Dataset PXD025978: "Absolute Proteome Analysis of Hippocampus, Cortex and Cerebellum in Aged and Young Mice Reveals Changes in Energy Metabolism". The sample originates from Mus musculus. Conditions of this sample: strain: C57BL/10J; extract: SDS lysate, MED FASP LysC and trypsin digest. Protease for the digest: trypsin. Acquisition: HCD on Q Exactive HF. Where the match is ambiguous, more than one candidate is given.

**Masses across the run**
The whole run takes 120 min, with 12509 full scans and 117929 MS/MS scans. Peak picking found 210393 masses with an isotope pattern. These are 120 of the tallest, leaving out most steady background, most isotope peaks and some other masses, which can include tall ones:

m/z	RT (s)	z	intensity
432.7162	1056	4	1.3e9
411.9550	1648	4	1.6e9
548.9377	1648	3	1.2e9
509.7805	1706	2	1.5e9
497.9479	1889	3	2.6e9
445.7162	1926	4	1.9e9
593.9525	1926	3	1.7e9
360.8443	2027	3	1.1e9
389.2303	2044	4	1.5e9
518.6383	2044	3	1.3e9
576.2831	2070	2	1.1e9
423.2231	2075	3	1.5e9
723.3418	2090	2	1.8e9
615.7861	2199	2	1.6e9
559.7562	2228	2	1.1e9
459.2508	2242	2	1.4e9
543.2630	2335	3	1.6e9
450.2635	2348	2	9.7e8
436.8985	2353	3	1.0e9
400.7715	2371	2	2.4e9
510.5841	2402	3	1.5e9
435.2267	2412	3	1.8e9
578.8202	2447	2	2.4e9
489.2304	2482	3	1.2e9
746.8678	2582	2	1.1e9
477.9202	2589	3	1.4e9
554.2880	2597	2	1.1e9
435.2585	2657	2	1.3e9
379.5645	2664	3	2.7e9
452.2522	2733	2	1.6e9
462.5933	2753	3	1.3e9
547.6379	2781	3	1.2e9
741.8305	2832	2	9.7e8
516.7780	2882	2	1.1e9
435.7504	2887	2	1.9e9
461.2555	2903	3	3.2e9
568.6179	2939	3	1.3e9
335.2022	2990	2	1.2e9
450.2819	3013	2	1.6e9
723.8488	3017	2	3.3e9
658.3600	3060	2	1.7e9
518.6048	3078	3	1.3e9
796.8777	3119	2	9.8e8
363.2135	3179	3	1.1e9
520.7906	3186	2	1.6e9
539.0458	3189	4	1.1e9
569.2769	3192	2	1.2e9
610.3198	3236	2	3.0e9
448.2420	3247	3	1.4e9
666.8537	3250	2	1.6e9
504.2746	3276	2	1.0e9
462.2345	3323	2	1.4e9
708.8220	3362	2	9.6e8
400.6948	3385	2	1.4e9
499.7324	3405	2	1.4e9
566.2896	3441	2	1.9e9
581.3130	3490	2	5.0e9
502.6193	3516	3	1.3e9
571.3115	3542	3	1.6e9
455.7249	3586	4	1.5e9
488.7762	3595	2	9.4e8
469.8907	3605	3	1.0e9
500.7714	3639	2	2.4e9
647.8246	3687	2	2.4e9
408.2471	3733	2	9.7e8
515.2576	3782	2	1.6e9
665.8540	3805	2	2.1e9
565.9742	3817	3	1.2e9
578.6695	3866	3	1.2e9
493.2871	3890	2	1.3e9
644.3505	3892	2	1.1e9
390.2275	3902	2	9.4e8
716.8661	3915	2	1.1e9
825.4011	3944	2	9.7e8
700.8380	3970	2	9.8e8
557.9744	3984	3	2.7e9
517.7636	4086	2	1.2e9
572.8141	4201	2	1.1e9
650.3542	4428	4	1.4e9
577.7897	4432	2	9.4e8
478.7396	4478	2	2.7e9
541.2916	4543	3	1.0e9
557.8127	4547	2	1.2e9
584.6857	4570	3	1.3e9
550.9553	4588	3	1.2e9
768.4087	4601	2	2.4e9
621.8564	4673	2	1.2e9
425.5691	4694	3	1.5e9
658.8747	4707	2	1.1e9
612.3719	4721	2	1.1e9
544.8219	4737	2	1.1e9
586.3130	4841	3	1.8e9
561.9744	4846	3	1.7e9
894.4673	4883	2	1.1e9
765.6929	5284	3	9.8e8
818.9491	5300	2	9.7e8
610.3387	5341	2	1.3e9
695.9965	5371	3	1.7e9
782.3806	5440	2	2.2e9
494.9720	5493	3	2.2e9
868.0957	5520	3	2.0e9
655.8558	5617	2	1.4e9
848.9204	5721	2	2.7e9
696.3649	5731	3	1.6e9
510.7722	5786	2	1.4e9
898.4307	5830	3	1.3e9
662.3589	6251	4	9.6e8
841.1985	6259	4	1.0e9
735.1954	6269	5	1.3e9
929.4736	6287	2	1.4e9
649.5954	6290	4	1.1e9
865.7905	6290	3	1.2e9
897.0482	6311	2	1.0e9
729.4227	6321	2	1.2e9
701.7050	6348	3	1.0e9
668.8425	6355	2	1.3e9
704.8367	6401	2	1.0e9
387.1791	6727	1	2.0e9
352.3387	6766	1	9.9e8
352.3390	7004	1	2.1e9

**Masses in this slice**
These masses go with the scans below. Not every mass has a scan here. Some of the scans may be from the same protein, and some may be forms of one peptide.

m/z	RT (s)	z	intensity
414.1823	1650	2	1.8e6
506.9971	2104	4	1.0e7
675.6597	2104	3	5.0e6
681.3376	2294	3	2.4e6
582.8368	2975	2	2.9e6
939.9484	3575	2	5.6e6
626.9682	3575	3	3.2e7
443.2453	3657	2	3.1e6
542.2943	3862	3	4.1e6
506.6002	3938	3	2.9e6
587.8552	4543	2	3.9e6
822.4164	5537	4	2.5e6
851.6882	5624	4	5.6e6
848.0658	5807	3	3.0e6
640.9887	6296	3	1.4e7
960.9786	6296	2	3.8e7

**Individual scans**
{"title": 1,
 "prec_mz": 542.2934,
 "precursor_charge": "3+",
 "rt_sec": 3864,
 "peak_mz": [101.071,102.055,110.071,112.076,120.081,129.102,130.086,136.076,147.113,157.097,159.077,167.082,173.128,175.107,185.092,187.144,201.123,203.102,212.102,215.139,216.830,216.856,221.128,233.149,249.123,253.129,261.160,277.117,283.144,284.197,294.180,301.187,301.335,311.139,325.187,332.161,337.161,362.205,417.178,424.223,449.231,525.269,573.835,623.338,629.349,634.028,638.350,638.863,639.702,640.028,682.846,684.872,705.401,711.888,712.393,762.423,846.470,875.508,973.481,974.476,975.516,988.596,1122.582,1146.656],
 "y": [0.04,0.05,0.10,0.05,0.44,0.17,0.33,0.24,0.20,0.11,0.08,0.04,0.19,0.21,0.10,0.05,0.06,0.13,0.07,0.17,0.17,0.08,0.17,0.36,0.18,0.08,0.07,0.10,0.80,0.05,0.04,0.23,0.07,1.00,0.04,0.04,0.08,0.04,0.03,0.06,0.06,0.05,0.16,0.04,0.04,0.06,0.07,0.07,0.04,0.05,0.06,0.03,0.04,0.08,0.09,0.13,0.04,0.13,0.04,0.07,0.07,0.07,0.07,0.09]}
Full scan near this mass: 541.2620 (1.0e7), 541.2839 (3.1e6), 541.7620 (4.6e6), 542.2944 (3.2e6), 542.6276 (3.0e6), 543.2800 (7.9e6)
Peptide matches:
1. TTFEGTILYRAAPGK | 0.99
Assigned peaks:
immonium E: 102.055
immonium F: 120.081
y1-H2O: 129.102
y1-NH3: 130.086
immonium Y: 136.076
y1: 147.113
a2: 175.107
b2-H2O: 185.092
b2: 203.102
y3: 301.187
b3-H2O: 332.161
y11²⁺: 573.835
y12-H2O²⁺: 629.349
y12²⁺: 638.350
y13²⁺: 711.888
y13²⁺ 13C: 712.393
y7: 762.423
y8: 875.508
y9: 988.596
y11: 1146.656

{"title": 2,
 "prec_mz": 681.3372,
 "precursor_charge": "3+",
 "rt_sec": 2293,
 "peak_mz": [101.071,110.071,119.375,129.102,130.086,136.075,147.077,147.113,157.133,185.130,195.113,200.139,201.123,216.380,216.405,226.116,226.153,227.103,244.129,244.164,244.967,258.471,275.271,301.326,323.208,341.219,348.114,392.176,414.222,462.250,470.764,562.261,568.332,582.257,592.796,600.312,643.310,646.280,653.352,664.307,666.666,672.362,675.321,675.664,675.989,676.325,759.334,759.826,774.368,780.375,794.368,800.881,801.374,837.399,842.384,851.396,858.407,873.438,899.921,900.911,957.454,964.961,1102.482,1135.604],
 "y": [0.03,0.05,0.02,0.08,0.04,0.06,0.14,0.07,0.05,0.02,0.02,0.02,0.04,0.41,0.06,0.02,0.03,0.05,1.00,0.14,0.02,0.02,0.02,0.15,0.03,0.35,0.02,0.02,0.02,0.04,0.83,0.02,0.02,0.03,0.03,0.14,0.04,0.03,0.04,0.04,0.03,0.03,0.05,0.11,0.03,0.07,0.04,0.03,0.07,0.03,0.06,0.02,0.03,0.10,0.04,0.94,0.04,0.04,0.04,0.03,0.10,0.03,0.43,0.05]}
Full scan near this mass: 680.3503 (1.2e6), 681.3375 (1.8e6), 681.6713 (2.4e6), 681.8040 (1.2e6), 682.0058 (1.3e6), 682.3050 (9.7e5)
Peptide matches:
1. LAQERMEEDLRESNPPK | 0.99
Assigned peaks:
immonium Q: 101.071
y1-H2O: 129.102
y1-NH3: 130.086
y1: 147.113
a2: 157.133
b2: 185.130
PP internal: 195.113
y2-H2O: 226.153
y2: 244.164
y3-H2O: 323.208
y3: 341.219
y7²⁺: 414.222
y8-NH3²⁺: 462.250
y8²⁺: 470.764
y10²⁺: 592.796
precursor-NH3³⁺: 675.664
b13²⁺: 794.368
y13²⁺: 800.881
b14-H2O²⁺: 842.384
b14²⁺: 851.396
b7: 858.407
b15²⁺: 899.921
y16²⁺: 964.961
b9: 1102.482

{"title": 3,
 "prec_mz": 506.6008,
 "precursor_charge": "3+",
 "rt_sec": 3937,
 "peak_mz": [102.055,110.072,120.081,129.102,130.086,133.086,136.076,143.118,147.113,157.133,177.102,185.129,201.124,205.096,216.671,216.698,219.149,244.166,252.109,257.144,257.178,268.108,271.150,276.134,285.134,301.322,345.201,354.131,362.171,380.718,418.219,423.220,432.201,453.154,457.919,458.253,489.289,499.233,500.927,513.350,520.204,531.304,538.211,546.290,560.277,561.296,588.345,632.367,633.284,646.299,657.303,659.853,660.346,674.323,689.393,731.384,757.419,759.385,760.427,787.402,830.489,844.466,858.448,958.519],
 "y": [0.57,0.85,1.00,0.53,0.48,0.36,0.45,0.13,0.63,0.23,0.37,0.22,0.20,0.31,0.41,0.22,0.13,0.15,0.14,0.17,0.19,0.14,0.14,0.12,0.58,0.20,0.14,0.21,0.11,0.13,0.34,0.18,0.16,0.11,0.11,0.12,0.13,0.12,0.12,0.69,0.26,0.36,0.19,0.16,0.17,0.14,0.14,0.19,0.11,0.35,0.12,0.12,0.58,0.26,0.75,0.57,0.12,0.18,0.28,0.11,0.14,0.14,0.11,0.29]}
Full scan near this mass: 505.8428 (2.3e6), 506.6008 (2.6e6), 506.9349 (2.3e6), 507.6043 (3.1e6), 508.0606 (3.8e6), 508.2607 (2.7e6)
Peptide matches:
1. NRFLEALNHFEK | 0.99
Assigned peaks:
immonium E: 102.055
immonium H: 110.072
immonium F: 120.081
y1-H2O: 129.102
y1-NH3: 130.086
y1: 147.113
b2: 271.150
b3: 418.219
y3: 423.220
precursor-NH3³⁺: 500.927
b4: 531.304
y4: 560.277
y5-NH3: 657.303
b5: 660.346
y5: 674.323
b6: 731.384
y6: 787.402
b7: 844.466
y7: 858.448
b8: 958.519

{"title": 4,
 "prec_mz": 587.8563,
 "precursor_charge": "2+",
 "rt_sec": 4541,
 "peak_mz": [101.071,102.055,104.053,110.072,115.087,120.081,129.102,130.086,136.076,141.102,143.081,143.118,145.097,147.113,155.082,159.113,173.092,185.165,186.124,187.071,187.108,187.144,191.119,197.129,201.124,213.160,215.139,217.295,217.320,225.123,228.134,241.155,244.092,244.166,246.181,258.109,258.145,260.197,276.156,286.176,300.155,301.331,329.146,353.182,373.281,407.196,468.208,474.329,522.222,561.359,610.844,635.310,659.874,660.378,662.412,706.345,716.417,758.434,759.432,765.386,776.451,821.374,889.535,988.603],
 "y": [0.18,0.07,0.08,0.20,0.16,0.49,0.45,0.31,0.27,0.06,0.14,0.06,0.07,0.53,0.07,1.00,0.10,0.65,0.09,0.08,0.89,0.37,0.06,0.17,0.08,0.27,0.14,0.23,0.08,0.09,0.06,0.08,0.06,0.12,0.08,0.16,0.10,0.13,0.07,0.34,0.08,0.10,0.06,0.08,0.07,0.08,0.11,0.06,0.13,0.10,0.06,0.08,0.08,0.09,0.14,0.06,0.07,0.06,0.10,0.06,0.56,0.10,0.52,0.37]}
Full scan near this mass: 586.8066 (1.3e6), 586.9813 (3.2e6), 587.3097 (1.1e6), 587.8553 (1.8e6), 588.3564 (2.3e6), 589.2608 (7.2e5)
Peptide matches:
1. SVVLNTSTLLK | 0.99
Assigned peaks:
y1-H2O: 129.102
y1-NH3: 130.086
y1: 147.113
a2: 159.113
VL-CO internal: 185.165
b2: 187.108
TL-CO internal: 187.144
TL-H2O internal: 197.129
VL internal: 213.160
TL internal: 215.139
LN internal: 228.134
y2: 260.197
b3: 286.176
y3: 373.281
y4: 474.329
y5: 561.359
y6: 662.412
y7-H2O: 758.434
y7-NH3: 759.432
y7: 776.451
y8: 889.535
y9: 988.603

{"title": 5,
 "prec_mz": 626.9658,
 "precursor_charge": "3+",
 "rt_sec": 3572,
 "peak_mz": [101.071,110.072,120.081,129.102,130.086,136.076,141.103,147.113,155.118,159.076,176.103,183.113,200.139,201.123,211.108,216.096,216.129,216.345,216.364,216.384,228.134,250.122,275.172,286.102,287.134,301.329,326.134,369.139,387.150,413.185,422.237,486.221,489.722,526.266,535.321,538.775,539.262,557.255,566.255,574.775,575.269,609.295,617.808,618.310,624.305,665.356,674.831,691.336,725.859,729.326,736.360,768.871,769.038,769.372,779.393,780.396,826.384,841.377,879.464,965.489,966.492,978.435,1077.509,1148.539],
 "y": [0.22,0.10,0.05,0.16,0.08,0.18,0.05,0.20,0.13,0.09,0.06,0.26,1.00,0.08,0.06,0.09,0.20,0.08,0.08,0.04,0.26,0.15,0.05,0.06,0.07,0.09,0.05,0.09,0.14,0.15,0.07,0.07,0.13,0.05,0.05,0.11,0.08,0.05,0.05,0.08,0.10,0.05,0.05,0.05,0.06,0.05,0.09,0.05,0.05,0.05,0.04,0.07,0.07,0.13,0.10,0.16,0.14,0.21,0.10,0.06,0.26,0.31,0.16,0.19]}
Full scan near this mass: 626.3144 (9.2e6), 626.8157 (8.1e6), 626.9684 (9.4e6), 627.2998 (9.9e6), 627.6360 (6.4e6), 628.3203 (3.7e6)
Peptide matches:
1. NLDSTTVAVHGEEIYCK | 0.99
Assigned peaks:
immonium H: 110.072
y1-H2O: 129.102
y1-NH3: 130.086
immonium Y: 136.076
y1: 147.113
TV-H2O internal: 183.113
a2: 200.139
TV internal: 201.123
b2-NH3: 211.108
b2: 228.134
y2: 250.122
b3-NH3: 326.134
y3: 413.185
y8²⁺: 489.722
y4: 526.266
y10-NH3²⁺: 566.255
y10²⁺: 574.775
y11²⁺: 624.305
y12²⁺: 674.831
y14²⁺: 768.871
y15²⁺: 826.384
y7: 841.377
y8: 978.435
y9: 1077.509
y10: 1148.539
Looks chimeric with: TGQSVDELFQK/2 at m/z 626.31, with b2 159.076, y2 275.172, b3 287.134, y3 422.237, y4 535.321, y6 779.393, y8 965.489

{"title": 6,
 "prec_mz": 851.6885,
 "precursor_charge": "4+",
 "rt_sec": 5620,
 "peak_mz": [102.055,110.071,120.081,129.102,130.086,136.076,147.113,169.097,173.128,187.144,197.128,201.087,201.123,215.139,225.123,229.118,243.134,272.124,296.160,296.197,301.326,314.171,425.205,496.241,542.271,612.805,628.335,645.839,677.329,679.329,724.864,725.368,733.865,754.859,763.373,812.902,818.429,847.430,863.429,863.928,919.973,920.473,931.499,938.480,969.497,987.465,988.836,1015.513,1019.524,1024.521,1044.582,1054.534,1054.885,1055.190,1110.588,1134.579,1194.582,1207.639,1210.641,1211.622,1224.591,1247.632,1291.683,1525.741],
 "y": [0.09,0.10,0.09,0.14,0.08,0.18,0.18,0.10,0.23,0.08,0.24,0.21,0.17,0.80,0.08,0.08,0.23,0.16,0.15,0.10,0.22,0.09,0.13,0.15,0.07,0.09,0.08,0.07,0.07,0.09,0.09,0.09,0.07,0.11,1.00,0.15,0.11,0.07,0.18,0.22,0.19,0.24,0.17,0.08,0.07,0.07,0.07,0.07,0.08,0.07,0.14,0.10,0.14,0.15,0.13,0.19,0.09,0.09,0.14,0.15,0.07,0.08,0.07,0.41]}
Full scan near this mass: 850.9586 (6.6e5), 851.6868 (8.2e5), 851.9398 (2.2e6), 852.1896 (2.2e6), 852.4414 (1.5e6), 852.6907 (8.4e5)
Peptide matches:
1. EIAEAYLGHPVTNAVITVPAYFNDSQRQATK | 0.90
Assigned peaks:
a1: 102.055
immonium H: 110.071
immonium F: 120.081
y1-H2O: 129.102
y1-NH3: 130.086
immonium Y: 136.076
y1: 147.113
PA internal: 169.097
VT-CO internal: 173.128
PV internal: 197.128
AE internal: 201.087
VT internal: 201.123
a2: 215.139
b2-H2O: 225.123
b2: 243.134
AEA internal: 272.124
b3-H2O: 296.160
b3: 314.171
b4-H2O: 425.205
b5-H2O: 496.241
y14³⁺: 542.271
y11²⁺: 679.329
b14-H2O²⁺: 724.864
b14-H2O²⁺ 13C: 725.368
b14²⁺: 733.865
y13-NH3²⁺: 754.859
y13²⁺: 763.373
y14²⁺: 812.902
b8: 847.430
y15²⁺: 863.429
y15²⁺ 13C: 863.928
y16²⁺: 919.973
y16²⁺ 13C: 920.473
b18-NH3²⁺: 931.499
y17²⁺: 969.497
y29³⁺: 1054.534
y10: 1194.582
y22²⁺: 1210.641
y13: 1525.741

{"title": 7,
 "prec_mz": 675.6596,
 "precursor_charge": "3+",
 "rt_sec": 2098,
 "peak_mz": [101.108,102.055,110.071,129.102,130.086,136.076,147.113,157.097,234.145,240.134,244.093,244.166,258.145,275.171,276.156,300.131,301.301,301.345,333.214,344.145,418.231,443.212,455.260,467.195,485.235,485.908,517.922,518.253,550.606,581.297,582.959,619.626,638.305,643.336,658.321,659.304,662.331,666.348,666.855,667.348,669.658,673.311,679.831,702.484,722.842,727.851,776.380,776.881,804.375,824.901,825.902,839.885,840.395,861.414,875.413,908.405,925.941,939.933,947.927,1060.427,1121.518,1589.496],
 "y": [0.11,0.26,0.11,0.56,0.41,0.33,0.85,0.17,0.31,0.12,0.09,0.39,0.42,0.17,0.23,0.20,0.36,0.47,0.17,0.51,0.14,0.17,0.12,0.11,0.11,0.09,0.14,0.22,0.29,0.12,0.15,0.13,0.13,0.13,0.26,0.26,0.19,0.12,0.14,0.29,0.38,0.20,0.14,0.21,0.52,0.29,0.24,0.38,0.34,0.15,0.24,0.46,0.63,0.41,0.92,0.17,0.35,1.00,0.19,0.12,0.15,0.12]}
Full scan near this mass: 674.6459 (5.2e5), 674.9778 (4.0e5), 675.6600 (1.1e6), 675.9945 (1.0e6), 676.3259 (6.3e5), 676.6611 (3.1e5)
Peptide matches:
1. IGGSERCPRCSQAVYAAEK | 0.90
Assigned peaks:
immonium K: 101.108
immonium E: 102.055
y1-H2O: 129.102
y1-NH3: 130.086
immonium Y: 136.076
y1: 147.113
y2-H2O: 258.145
y2: 276.156
y4: 418.231
y5: 581.297
precursor-H2O³⁺: 669.658
b13²⁺: 673.311
b14²⁺: 722.842
b15²⁺: 804.375
b16²⁺: 839.885
b17²⁺: 875.413
b18²⁺: 939.933
y18-NH3²⁺: 947.927

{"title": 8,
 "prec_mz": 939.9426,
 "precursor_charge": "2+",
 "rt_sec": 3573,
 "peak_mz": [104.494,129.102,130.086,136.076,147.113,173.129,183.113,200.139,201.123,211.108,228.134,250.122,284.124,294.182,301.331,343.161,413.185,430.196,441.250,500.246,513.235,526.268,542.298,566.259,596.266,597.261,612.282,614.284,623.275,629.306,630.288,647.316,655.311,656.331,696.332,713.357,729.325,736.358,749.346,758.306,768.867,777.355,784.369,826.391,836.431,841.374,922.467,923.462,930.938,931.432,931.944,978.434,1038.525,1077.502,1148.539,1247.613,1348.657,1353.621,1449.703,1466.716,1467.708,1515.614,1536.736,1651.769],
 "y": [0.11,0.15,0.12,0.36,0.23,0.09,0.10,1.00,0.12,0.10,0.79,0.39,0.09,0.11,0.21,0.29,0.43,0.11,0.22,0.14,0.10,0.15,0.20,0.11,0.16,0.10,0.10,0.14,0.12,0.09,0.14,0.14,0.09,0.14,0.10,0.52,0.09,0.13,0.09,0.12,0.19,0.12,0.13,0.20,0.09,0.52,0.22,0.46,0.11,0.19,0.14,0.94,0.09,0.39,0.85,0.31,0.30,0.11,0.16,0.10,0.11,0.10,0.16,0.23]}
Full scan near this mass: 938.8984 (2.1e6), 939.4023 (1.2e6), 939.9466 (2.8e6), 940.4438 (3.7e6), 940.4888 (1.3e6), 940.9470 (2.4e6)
Same neutral mass as scan 5, at another charge and at about the same time. Shared peaks include scan 5's y3, y4, y7, y8, y9, y10, y14²⁺ and y15²⁺.
Peptide matches:
1. NLDSTTVAVHGEEIYCK | 0.90
Assigned peaks:
y1-H2O: 129.102
y1-NH3: 130.086
immonium Y: 136.076
y1: 147.113
TV-CO internal: 173.129
TV-H2O internal: 183.113
a2: 200.139
TV internal: 201.123
b2-NH3: 211.108
b2: 228.134
y2: 250.122
b3: 343.161
y3: 413.185
b4: 430.196
b5-H2O: 513.235
y4: 526.268
y10-NH3²⁺: 566.259
b6-H2O: 614.284
y5: 655.311
y14²⁺: 768.867
y15²⁺: 826.391
y7: 841.374
precursor-H2O²⁺: 930.938
precursor-NH3²⁺: 931.432
y8: 978.434
b10: 1038.525
y9: 1077.502
y10: 1148.539
y11: 1247.613
y12: 1348.657
b13: 1353.621
y13: 1449.703
b14: 1466.716
b14 13C: 1467.708
y14: 1536.736
y15: 1651.769

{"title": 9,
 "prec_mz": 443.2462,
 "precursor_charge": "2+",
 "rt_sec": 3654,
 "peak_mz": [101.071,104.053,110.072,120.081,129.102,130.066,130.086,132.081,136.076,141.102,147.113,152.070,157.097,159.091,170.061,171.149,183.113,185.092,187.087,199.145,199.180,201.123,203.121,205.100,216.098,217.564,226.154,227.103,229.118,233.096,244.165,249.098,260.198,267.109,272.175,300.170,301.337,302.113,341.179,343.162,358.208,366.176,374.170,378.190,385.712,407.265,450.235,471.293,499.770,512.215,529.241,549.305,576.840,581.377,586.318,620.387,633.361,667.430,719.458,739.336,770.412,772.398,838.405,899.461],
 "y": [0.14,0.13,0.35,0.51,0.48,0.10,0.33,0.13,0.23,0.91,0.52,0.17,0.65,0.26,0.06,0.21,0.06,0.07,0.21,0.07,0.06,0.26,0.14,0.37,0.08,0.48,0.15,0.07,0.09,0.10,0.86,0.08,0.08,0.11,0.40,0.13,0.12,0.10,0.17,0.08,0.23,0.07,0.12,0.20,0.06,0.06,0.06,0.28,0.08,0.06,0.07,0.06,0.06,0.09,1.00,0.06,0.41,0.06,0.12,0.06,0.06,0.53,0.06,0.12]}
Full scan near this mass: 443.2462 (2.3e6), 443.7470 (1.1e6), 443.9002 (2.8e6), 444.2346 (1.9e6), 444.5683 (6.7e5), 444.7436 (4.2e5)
Peptide matches:
1. LWDINPK | 0.99
Assigned peaks:
y1-H2O: 129.102
y1-NH3: 130.086
y1: 147.113
immonium W: 159.091
y2-H2O: 226.154
y2: 244.165
a2: 272.175
b2: 300.170
y3-NH3: 341.179
DIN internal: 343.162
y3: 358.208
y6-NH3²⁺: 378.190
y4: 471.293
WDIN internal: 529.241
y5: 586.318
y6: 772.398

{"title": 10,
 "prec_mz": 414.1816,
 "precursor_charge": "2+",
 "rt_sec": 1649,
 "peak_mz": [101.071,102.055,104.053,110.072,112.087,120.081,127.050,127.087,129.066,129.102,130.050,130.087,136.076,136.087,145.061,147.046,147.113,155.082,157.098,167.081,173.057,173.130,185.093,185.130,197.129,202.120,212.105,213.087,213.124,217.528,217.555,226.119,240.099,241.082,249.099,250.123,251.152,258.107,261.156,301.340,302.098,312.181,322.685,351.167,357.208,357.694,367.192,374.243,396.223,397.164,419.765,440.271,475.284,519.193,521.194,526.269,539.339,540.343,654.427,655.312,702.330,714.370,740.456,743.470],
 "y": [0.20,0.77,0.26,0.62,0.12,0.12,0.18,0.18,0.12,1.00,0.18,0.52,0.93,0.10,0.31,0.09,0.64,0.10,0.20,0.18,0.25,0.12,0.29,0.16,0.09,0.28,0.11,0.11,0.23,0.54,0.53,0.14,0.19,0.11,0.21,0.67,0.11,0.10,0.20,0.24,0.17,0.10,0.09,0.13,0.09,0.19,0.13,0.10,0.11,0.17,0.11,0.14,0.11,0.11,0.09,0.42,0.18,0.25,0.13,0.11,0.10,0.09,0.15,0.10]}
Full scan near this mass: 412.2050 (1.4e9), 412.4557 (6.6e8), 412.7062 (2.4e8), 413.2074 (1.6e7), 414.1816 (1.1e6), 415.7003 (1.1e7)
Peptide matches:
1. DGEIYCK | 0.85
2. something unlisted | 0.15
Assigned peaks:
immonium E: 102.055
y1-H2O: 129.102
y1-NH3: 130.087
immonium Y: 136.076
a2: 145.061
y1: 147.113
b2: 173.057
y2: 250.123
b3: 302.098
y4: 526.269
y5: 655.312

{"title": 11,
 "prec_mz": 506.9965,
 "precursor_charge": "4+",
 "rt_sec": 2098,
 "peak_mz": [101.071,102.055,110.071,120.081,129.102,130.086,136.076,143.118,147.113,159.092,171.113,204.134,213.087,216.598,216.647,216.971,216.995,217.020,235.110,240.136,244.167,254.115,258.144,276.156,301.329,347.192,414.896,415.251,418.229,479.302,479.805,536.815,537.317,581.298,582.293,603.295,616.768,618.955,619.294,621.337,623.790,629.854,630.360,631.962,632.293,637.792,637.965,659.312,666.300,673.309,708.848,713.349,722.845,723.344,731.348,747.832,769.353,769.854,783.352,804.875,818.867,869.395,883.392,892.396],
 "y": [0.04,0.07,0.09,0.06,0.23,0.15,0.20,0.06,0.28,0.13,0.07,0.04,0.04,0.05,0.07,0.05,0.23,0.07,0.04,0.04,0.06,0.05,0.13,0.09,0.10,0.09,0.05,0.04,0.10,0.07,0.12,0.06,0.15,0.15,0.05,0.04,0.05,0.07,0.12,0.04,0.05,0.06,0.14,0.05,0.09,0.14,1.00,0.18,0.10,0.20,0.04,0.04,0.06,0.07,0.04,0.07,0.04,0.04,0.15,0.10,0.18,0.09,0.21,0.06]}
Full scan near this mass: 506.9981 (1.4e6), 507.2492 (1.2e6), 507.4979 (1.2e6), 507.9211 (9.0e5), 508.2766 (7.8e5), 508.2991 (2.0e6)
The same neutral mass as scan 7, in a different charge state and at about the same time. The peaks in common include that scan's b13²⁺, b14²⁺, y1, y2, y4 and y5.
Peptide matches:
1. IGGSERCPRCSQAVYAAEK | 0.99
Assigned peaks:
immonium Q: 101.071
immonium E: 102.055
y1-H2O: 129.102
y1-NH3: 130.086
immonium Y: 136.076
a2: 143.118
y1: 147.113
b2: 171.113
YA internal: 235.110
y2-H2O: 258.144
y2: 276.156
y3: 347.192
y4: 418.229
y5: 581.298
y17³⁺: 618.955
y17³⁺ 13C: 619.294
b12²⁺: 637.792
y18³⁺: 637.965
b13²⁺: 673.309
b14²⁺: 722.845
b14²⁺ 13C: 723.344
b8-NH3: 783.352

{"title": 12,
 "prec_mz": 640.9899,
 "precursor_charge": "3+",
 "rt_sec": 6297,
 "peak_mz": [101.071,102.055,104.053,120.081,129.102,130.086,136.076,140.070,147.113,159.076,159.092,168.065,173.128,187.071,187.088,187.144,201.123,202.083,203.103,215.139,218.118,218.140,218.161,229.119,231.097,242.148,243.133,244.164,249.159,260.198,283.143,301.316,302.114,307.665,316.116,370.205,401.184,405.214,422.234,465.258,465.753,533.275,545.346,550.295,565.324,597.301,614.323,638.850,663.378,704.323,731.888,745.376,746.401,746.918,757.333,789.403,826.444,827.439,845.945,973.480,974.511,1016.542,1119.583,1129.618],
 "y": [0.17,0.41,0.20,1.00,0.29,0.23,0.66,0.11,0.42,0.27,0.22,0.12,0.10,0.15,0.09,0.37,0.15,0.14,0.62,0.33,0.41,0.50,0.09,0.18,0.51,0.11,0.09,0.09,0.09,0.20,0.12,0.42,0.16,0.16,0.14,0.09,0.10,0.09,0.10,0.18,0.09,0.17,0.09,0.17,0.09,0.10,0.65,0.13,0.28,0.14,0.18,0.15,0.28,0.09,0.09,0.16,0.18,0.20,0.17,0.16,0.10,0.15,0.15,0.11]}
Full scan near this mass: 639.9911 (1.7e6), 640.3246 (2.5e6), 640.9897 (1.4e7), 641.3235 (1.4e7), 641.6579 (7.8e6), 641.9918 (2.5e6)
Peptide matches:
1. TELDWFLQDLDREIK | 0.90
Assigned peaks:
immonium Q: 101.071
immonium E: 102.055
immonium F: 120.081
y1-H2O: 129.102
y1-NH3: 130.086
y1: 147.113
immonium W: 159.092
a2: 203.103
b2: 231.097
y2: 260.198
y4: 545.346
y10²⁺: 638.850
y11²⁺: 731.888
y12²⁺: 789.403
y13²⁺: 845.945
y8: 1016.542
y9: 1129.618

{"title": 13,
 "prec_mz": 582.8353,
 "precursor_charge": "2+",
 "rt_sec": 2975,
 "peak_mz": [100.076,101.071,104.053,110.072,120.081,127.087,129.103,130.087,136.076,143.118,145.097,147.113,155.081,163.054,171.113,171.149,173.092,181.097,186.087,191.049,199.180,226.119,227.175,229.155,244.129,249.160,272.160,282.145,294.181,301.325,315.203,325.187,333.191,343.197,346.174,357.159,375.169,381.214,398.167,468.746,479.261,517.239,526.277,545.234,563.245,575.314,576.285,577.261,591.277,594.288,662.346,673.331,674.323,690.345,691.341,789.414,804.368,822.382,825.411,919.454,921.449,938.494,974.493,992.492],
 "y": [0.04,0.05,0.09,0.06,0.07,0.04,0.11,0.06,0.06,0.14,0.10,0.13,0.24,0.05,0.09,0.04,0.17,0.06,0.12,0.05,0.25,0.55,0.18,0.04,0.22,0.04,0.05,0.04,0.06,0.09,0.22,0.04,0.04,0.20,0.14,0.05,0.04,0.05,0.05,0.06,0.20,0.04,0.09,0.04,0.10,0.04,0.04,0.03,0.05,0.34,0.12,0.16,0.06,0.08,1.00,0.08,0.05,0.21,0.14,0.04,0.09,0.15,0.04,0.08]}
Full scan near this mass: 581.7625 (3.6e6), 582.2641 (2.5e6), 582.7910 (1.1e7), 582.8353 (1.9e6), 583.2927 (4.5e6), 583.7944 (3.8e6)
Peptide matches:
1. IIIYSSGGQVK | 0.99
Assigned peaks:
immonium Q: 101.071
y1-H2O: 129.103
y1-NH3: 130.087
immonium Y: 136.076
y1: 147.113
a2: 199.180
b2: 227.175
y2-NH3: 229.155
y6: 575.314
y7: 662.346
y8: 825.411
y9: 938.494
Looks chimeric with: ATAVMPDGQFK/2 at m/z 582.79, with b2 173.092, b3 244.129, y2 294.181, b4 343.197, y4 479.261, y5 594.288, y6 691.341, y7 822.382, y8 921.449, y9 992.492

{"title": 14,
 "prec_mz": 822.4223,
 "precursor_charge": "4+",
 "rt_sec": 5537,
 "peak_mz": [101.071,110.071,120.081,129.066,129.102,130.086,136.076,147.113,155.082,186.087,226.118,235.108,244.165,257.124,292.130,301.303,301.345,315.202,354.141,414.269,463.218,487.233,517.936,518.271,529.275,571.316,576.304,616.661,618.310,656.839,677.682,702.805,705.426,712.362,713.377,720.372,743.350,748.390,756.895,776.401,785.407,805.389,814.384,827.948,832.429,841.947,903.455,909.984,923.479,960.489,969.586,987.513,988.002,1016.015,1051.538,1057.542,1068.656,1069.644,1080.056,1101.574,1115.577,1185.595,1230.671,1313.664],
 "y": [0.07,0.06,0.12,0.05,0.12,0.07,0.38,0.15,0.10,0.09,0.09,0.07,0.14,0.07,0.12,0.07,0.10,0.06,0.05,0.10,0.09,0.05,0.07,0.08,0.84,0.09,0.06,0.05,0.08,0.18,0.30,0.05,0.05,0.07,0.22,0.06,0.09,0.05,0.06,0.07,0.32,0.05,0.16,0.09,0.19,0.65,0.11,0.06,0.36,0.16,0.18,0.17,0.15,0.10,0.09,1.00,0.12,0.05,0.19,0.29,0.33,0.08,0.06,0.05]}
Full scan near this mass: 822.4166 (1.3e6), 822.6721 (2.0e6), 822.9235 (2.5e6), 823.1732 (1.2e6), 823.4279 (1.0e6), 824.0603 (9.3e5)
Peptide matches:
1. REELERVCSPIISGLYQGAGAPGAGGFGAQAPK | 0.99
Assigned peaks:
immonium Q: 101.071
immonium F: 120.081
GA internal: 129.066
y1-H2O: 129.102
y1-NH3: 130.086
immonium Y: 136.076
y1: 147.113
PG internal: 155.082
QG internal: 186.087
GAP internal: 226.118
y2: 244.165
QGA internal: 257.124
YQ internal: 292.130
y3: 315.202
PGAGGF internal: 487.233
y12²⁺: 529.275
y6: 571.316
b11²⁺: 656.839
b18³⁺: 677.682
b12²⁺: 713.377
b20³⁺: 720.372
b13-NH3²⁺: 748.390
b13²⁺: 756.895
b22³⁺: 776.401
b14²⁺: 785.407
y9: 832.429
b15²⁺: 841.947
y10: 903.455
b16²⁺: 923.479
y11: 960.489
b17²⁺: 987.513
y22²⁺: 988.002
b18²⁺: 1016.015
b19²⁺: 1051.538
y12: 1057.542
b20²⁺: 1080.056
b21²⁺: 1115.577
y14: 1185.595
y16: 1313.664

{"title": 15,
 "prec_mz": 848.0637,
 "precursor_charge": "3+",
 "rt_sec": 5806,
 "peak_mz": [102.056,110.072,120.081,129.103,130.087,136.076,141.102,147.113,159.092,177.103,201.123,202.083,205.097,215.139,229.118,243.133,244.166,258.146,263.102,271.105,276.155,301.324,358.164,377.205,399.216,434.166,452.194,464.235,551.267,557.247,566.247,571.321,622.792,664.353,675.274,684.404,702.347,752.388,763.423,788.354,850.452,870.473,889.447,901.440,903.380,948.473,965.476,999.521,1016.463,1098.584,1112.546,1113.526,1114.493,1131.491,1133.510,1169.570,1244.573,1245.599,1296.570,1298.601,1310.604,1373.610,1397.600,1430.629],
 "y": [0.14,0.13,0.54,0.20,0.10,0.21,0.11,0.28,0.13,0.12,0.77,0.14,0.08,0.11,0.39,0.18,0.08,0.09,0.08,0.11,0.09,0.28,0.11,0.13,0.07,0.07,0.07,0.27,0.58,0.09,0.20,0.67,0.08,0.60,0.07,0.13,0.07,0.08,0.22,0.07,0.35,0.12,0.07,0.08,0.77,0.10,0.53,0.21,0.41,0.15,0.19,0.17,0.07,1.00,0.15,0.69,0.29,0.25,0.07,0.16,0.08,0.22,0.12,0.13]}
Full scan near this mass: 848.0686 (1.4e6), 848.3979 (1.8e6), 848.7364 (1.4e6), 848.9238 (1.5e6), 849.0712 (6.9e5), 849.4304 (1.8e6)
Peptide matches:
1. DLSDRSNDIDLEGFDSVISSTEK | 0.99
Assigned peaks:
immonium E: 102.056
immonium F: 120.081
y1-H2O: 129.103
y1-NH3: 130.087
y1: 147.113
GF-CO internal: 177.103
a2: 201.123
SN internal: 202.083
GF internal: 205.097
LE-CO internal: 215.139
b2: 229.118
LE internal: 243.133
y2-H2O: 258.146
FD internal: 263.102
y2: 276.155
DLE internal: 358.164
y3: 377.205
b8²⁺: 452.194
y4: 464.235
y5: 551.267
b10-H2O²⁺: 557.247
b10²⁺: 566.247
b11²⁺: 622.792
y6: 664.353
y7: 763.423
b7: 788.354
y8: 850.452
b8: 903.380
y9: 965.476
b9: 1016.463
y10: 1112.546
b10: 1131.491
y11: 1169.570
b11: 1244.573
y12: 1298.601
b12: 1373.610
b13: 1430.629

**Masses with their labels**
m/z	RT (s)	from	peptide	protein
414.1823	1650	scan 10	DGEIYCK	Csrp1 (or a close relative)
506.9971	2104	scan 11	IGGSERCPRCSQAVYAAEK	Csrp1
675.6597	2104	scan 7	IGGSERCPRCSQAVYAAEK	Csrp1
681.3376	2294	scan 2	LAQERMEEDLRESNPPK	Ttc3
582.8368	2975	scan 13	IIIYSSGGQVK	Ttc3
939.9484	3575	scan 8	NLDSTTVAVHGEEIYCK	Csrp1
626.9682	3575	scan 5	NLDSTTVAVHGEEIYCK	Csrp1
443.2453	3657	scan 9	LWDINPK	Ttc3
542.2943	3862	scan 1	TTFEGTILYRAAPGK	Sh3kbp1
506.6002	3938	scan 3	NRFLEALNHFEK	Ttc3
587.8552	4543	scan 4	SVVLNTSTLLK	Ttc3
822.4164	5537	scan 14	REELERVCSPIISGLYQGAGAPGAGGFGAQAPK	Hspa1a
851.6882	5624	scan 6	EIAEAYLGHPVTNAVITVPAYFNDSQRQATK	Hspa1a (or a close relative)
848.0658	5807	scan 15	DLSDRSNDIDLEGFDSVISSTEK	Sh3kbp1
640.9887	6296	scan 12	TELDWFLQDLDREIK	Ttc3
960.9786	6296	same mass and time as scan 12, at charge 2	TELDWFLQDLDREIK	Ttc3

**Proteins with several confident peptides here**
- Scans 1 and 15: 2 peptides of SH3 domain-containing kinase-binding protein 1 (Sh3kbp1, Q8R550). These scans cover residues 195-209 and 497-519 of its 709 residues.
- Scans 2, 3, 4, 9, 12 and 13: 6 peptides of E3 ubiquitin-protein ligase TTC3 (Ttc3, O88196). These scans cover residues 590-601, 725-735, 783-799, 833-843, 1097-1103 and 1527-1541 of its 1979 residues.
- Scans 5, 7, 8, 10 and 11: 3 peptides of Cysteine and glycine-rich protein 1 (Csrp1, P97315). These scans cover residues 43-59, 113-131 and 162-168 of its 193 residues. 1 of the peptides could also come from a close relative.
- Scans 6 and 14: 2 peptides of Heat shock 70 kDa protein 1A (Hspa1a, Q61696). These scans cover residues 129-159 and 596-628 of its 641 residues. 1 of the peptides could also come from a close relative.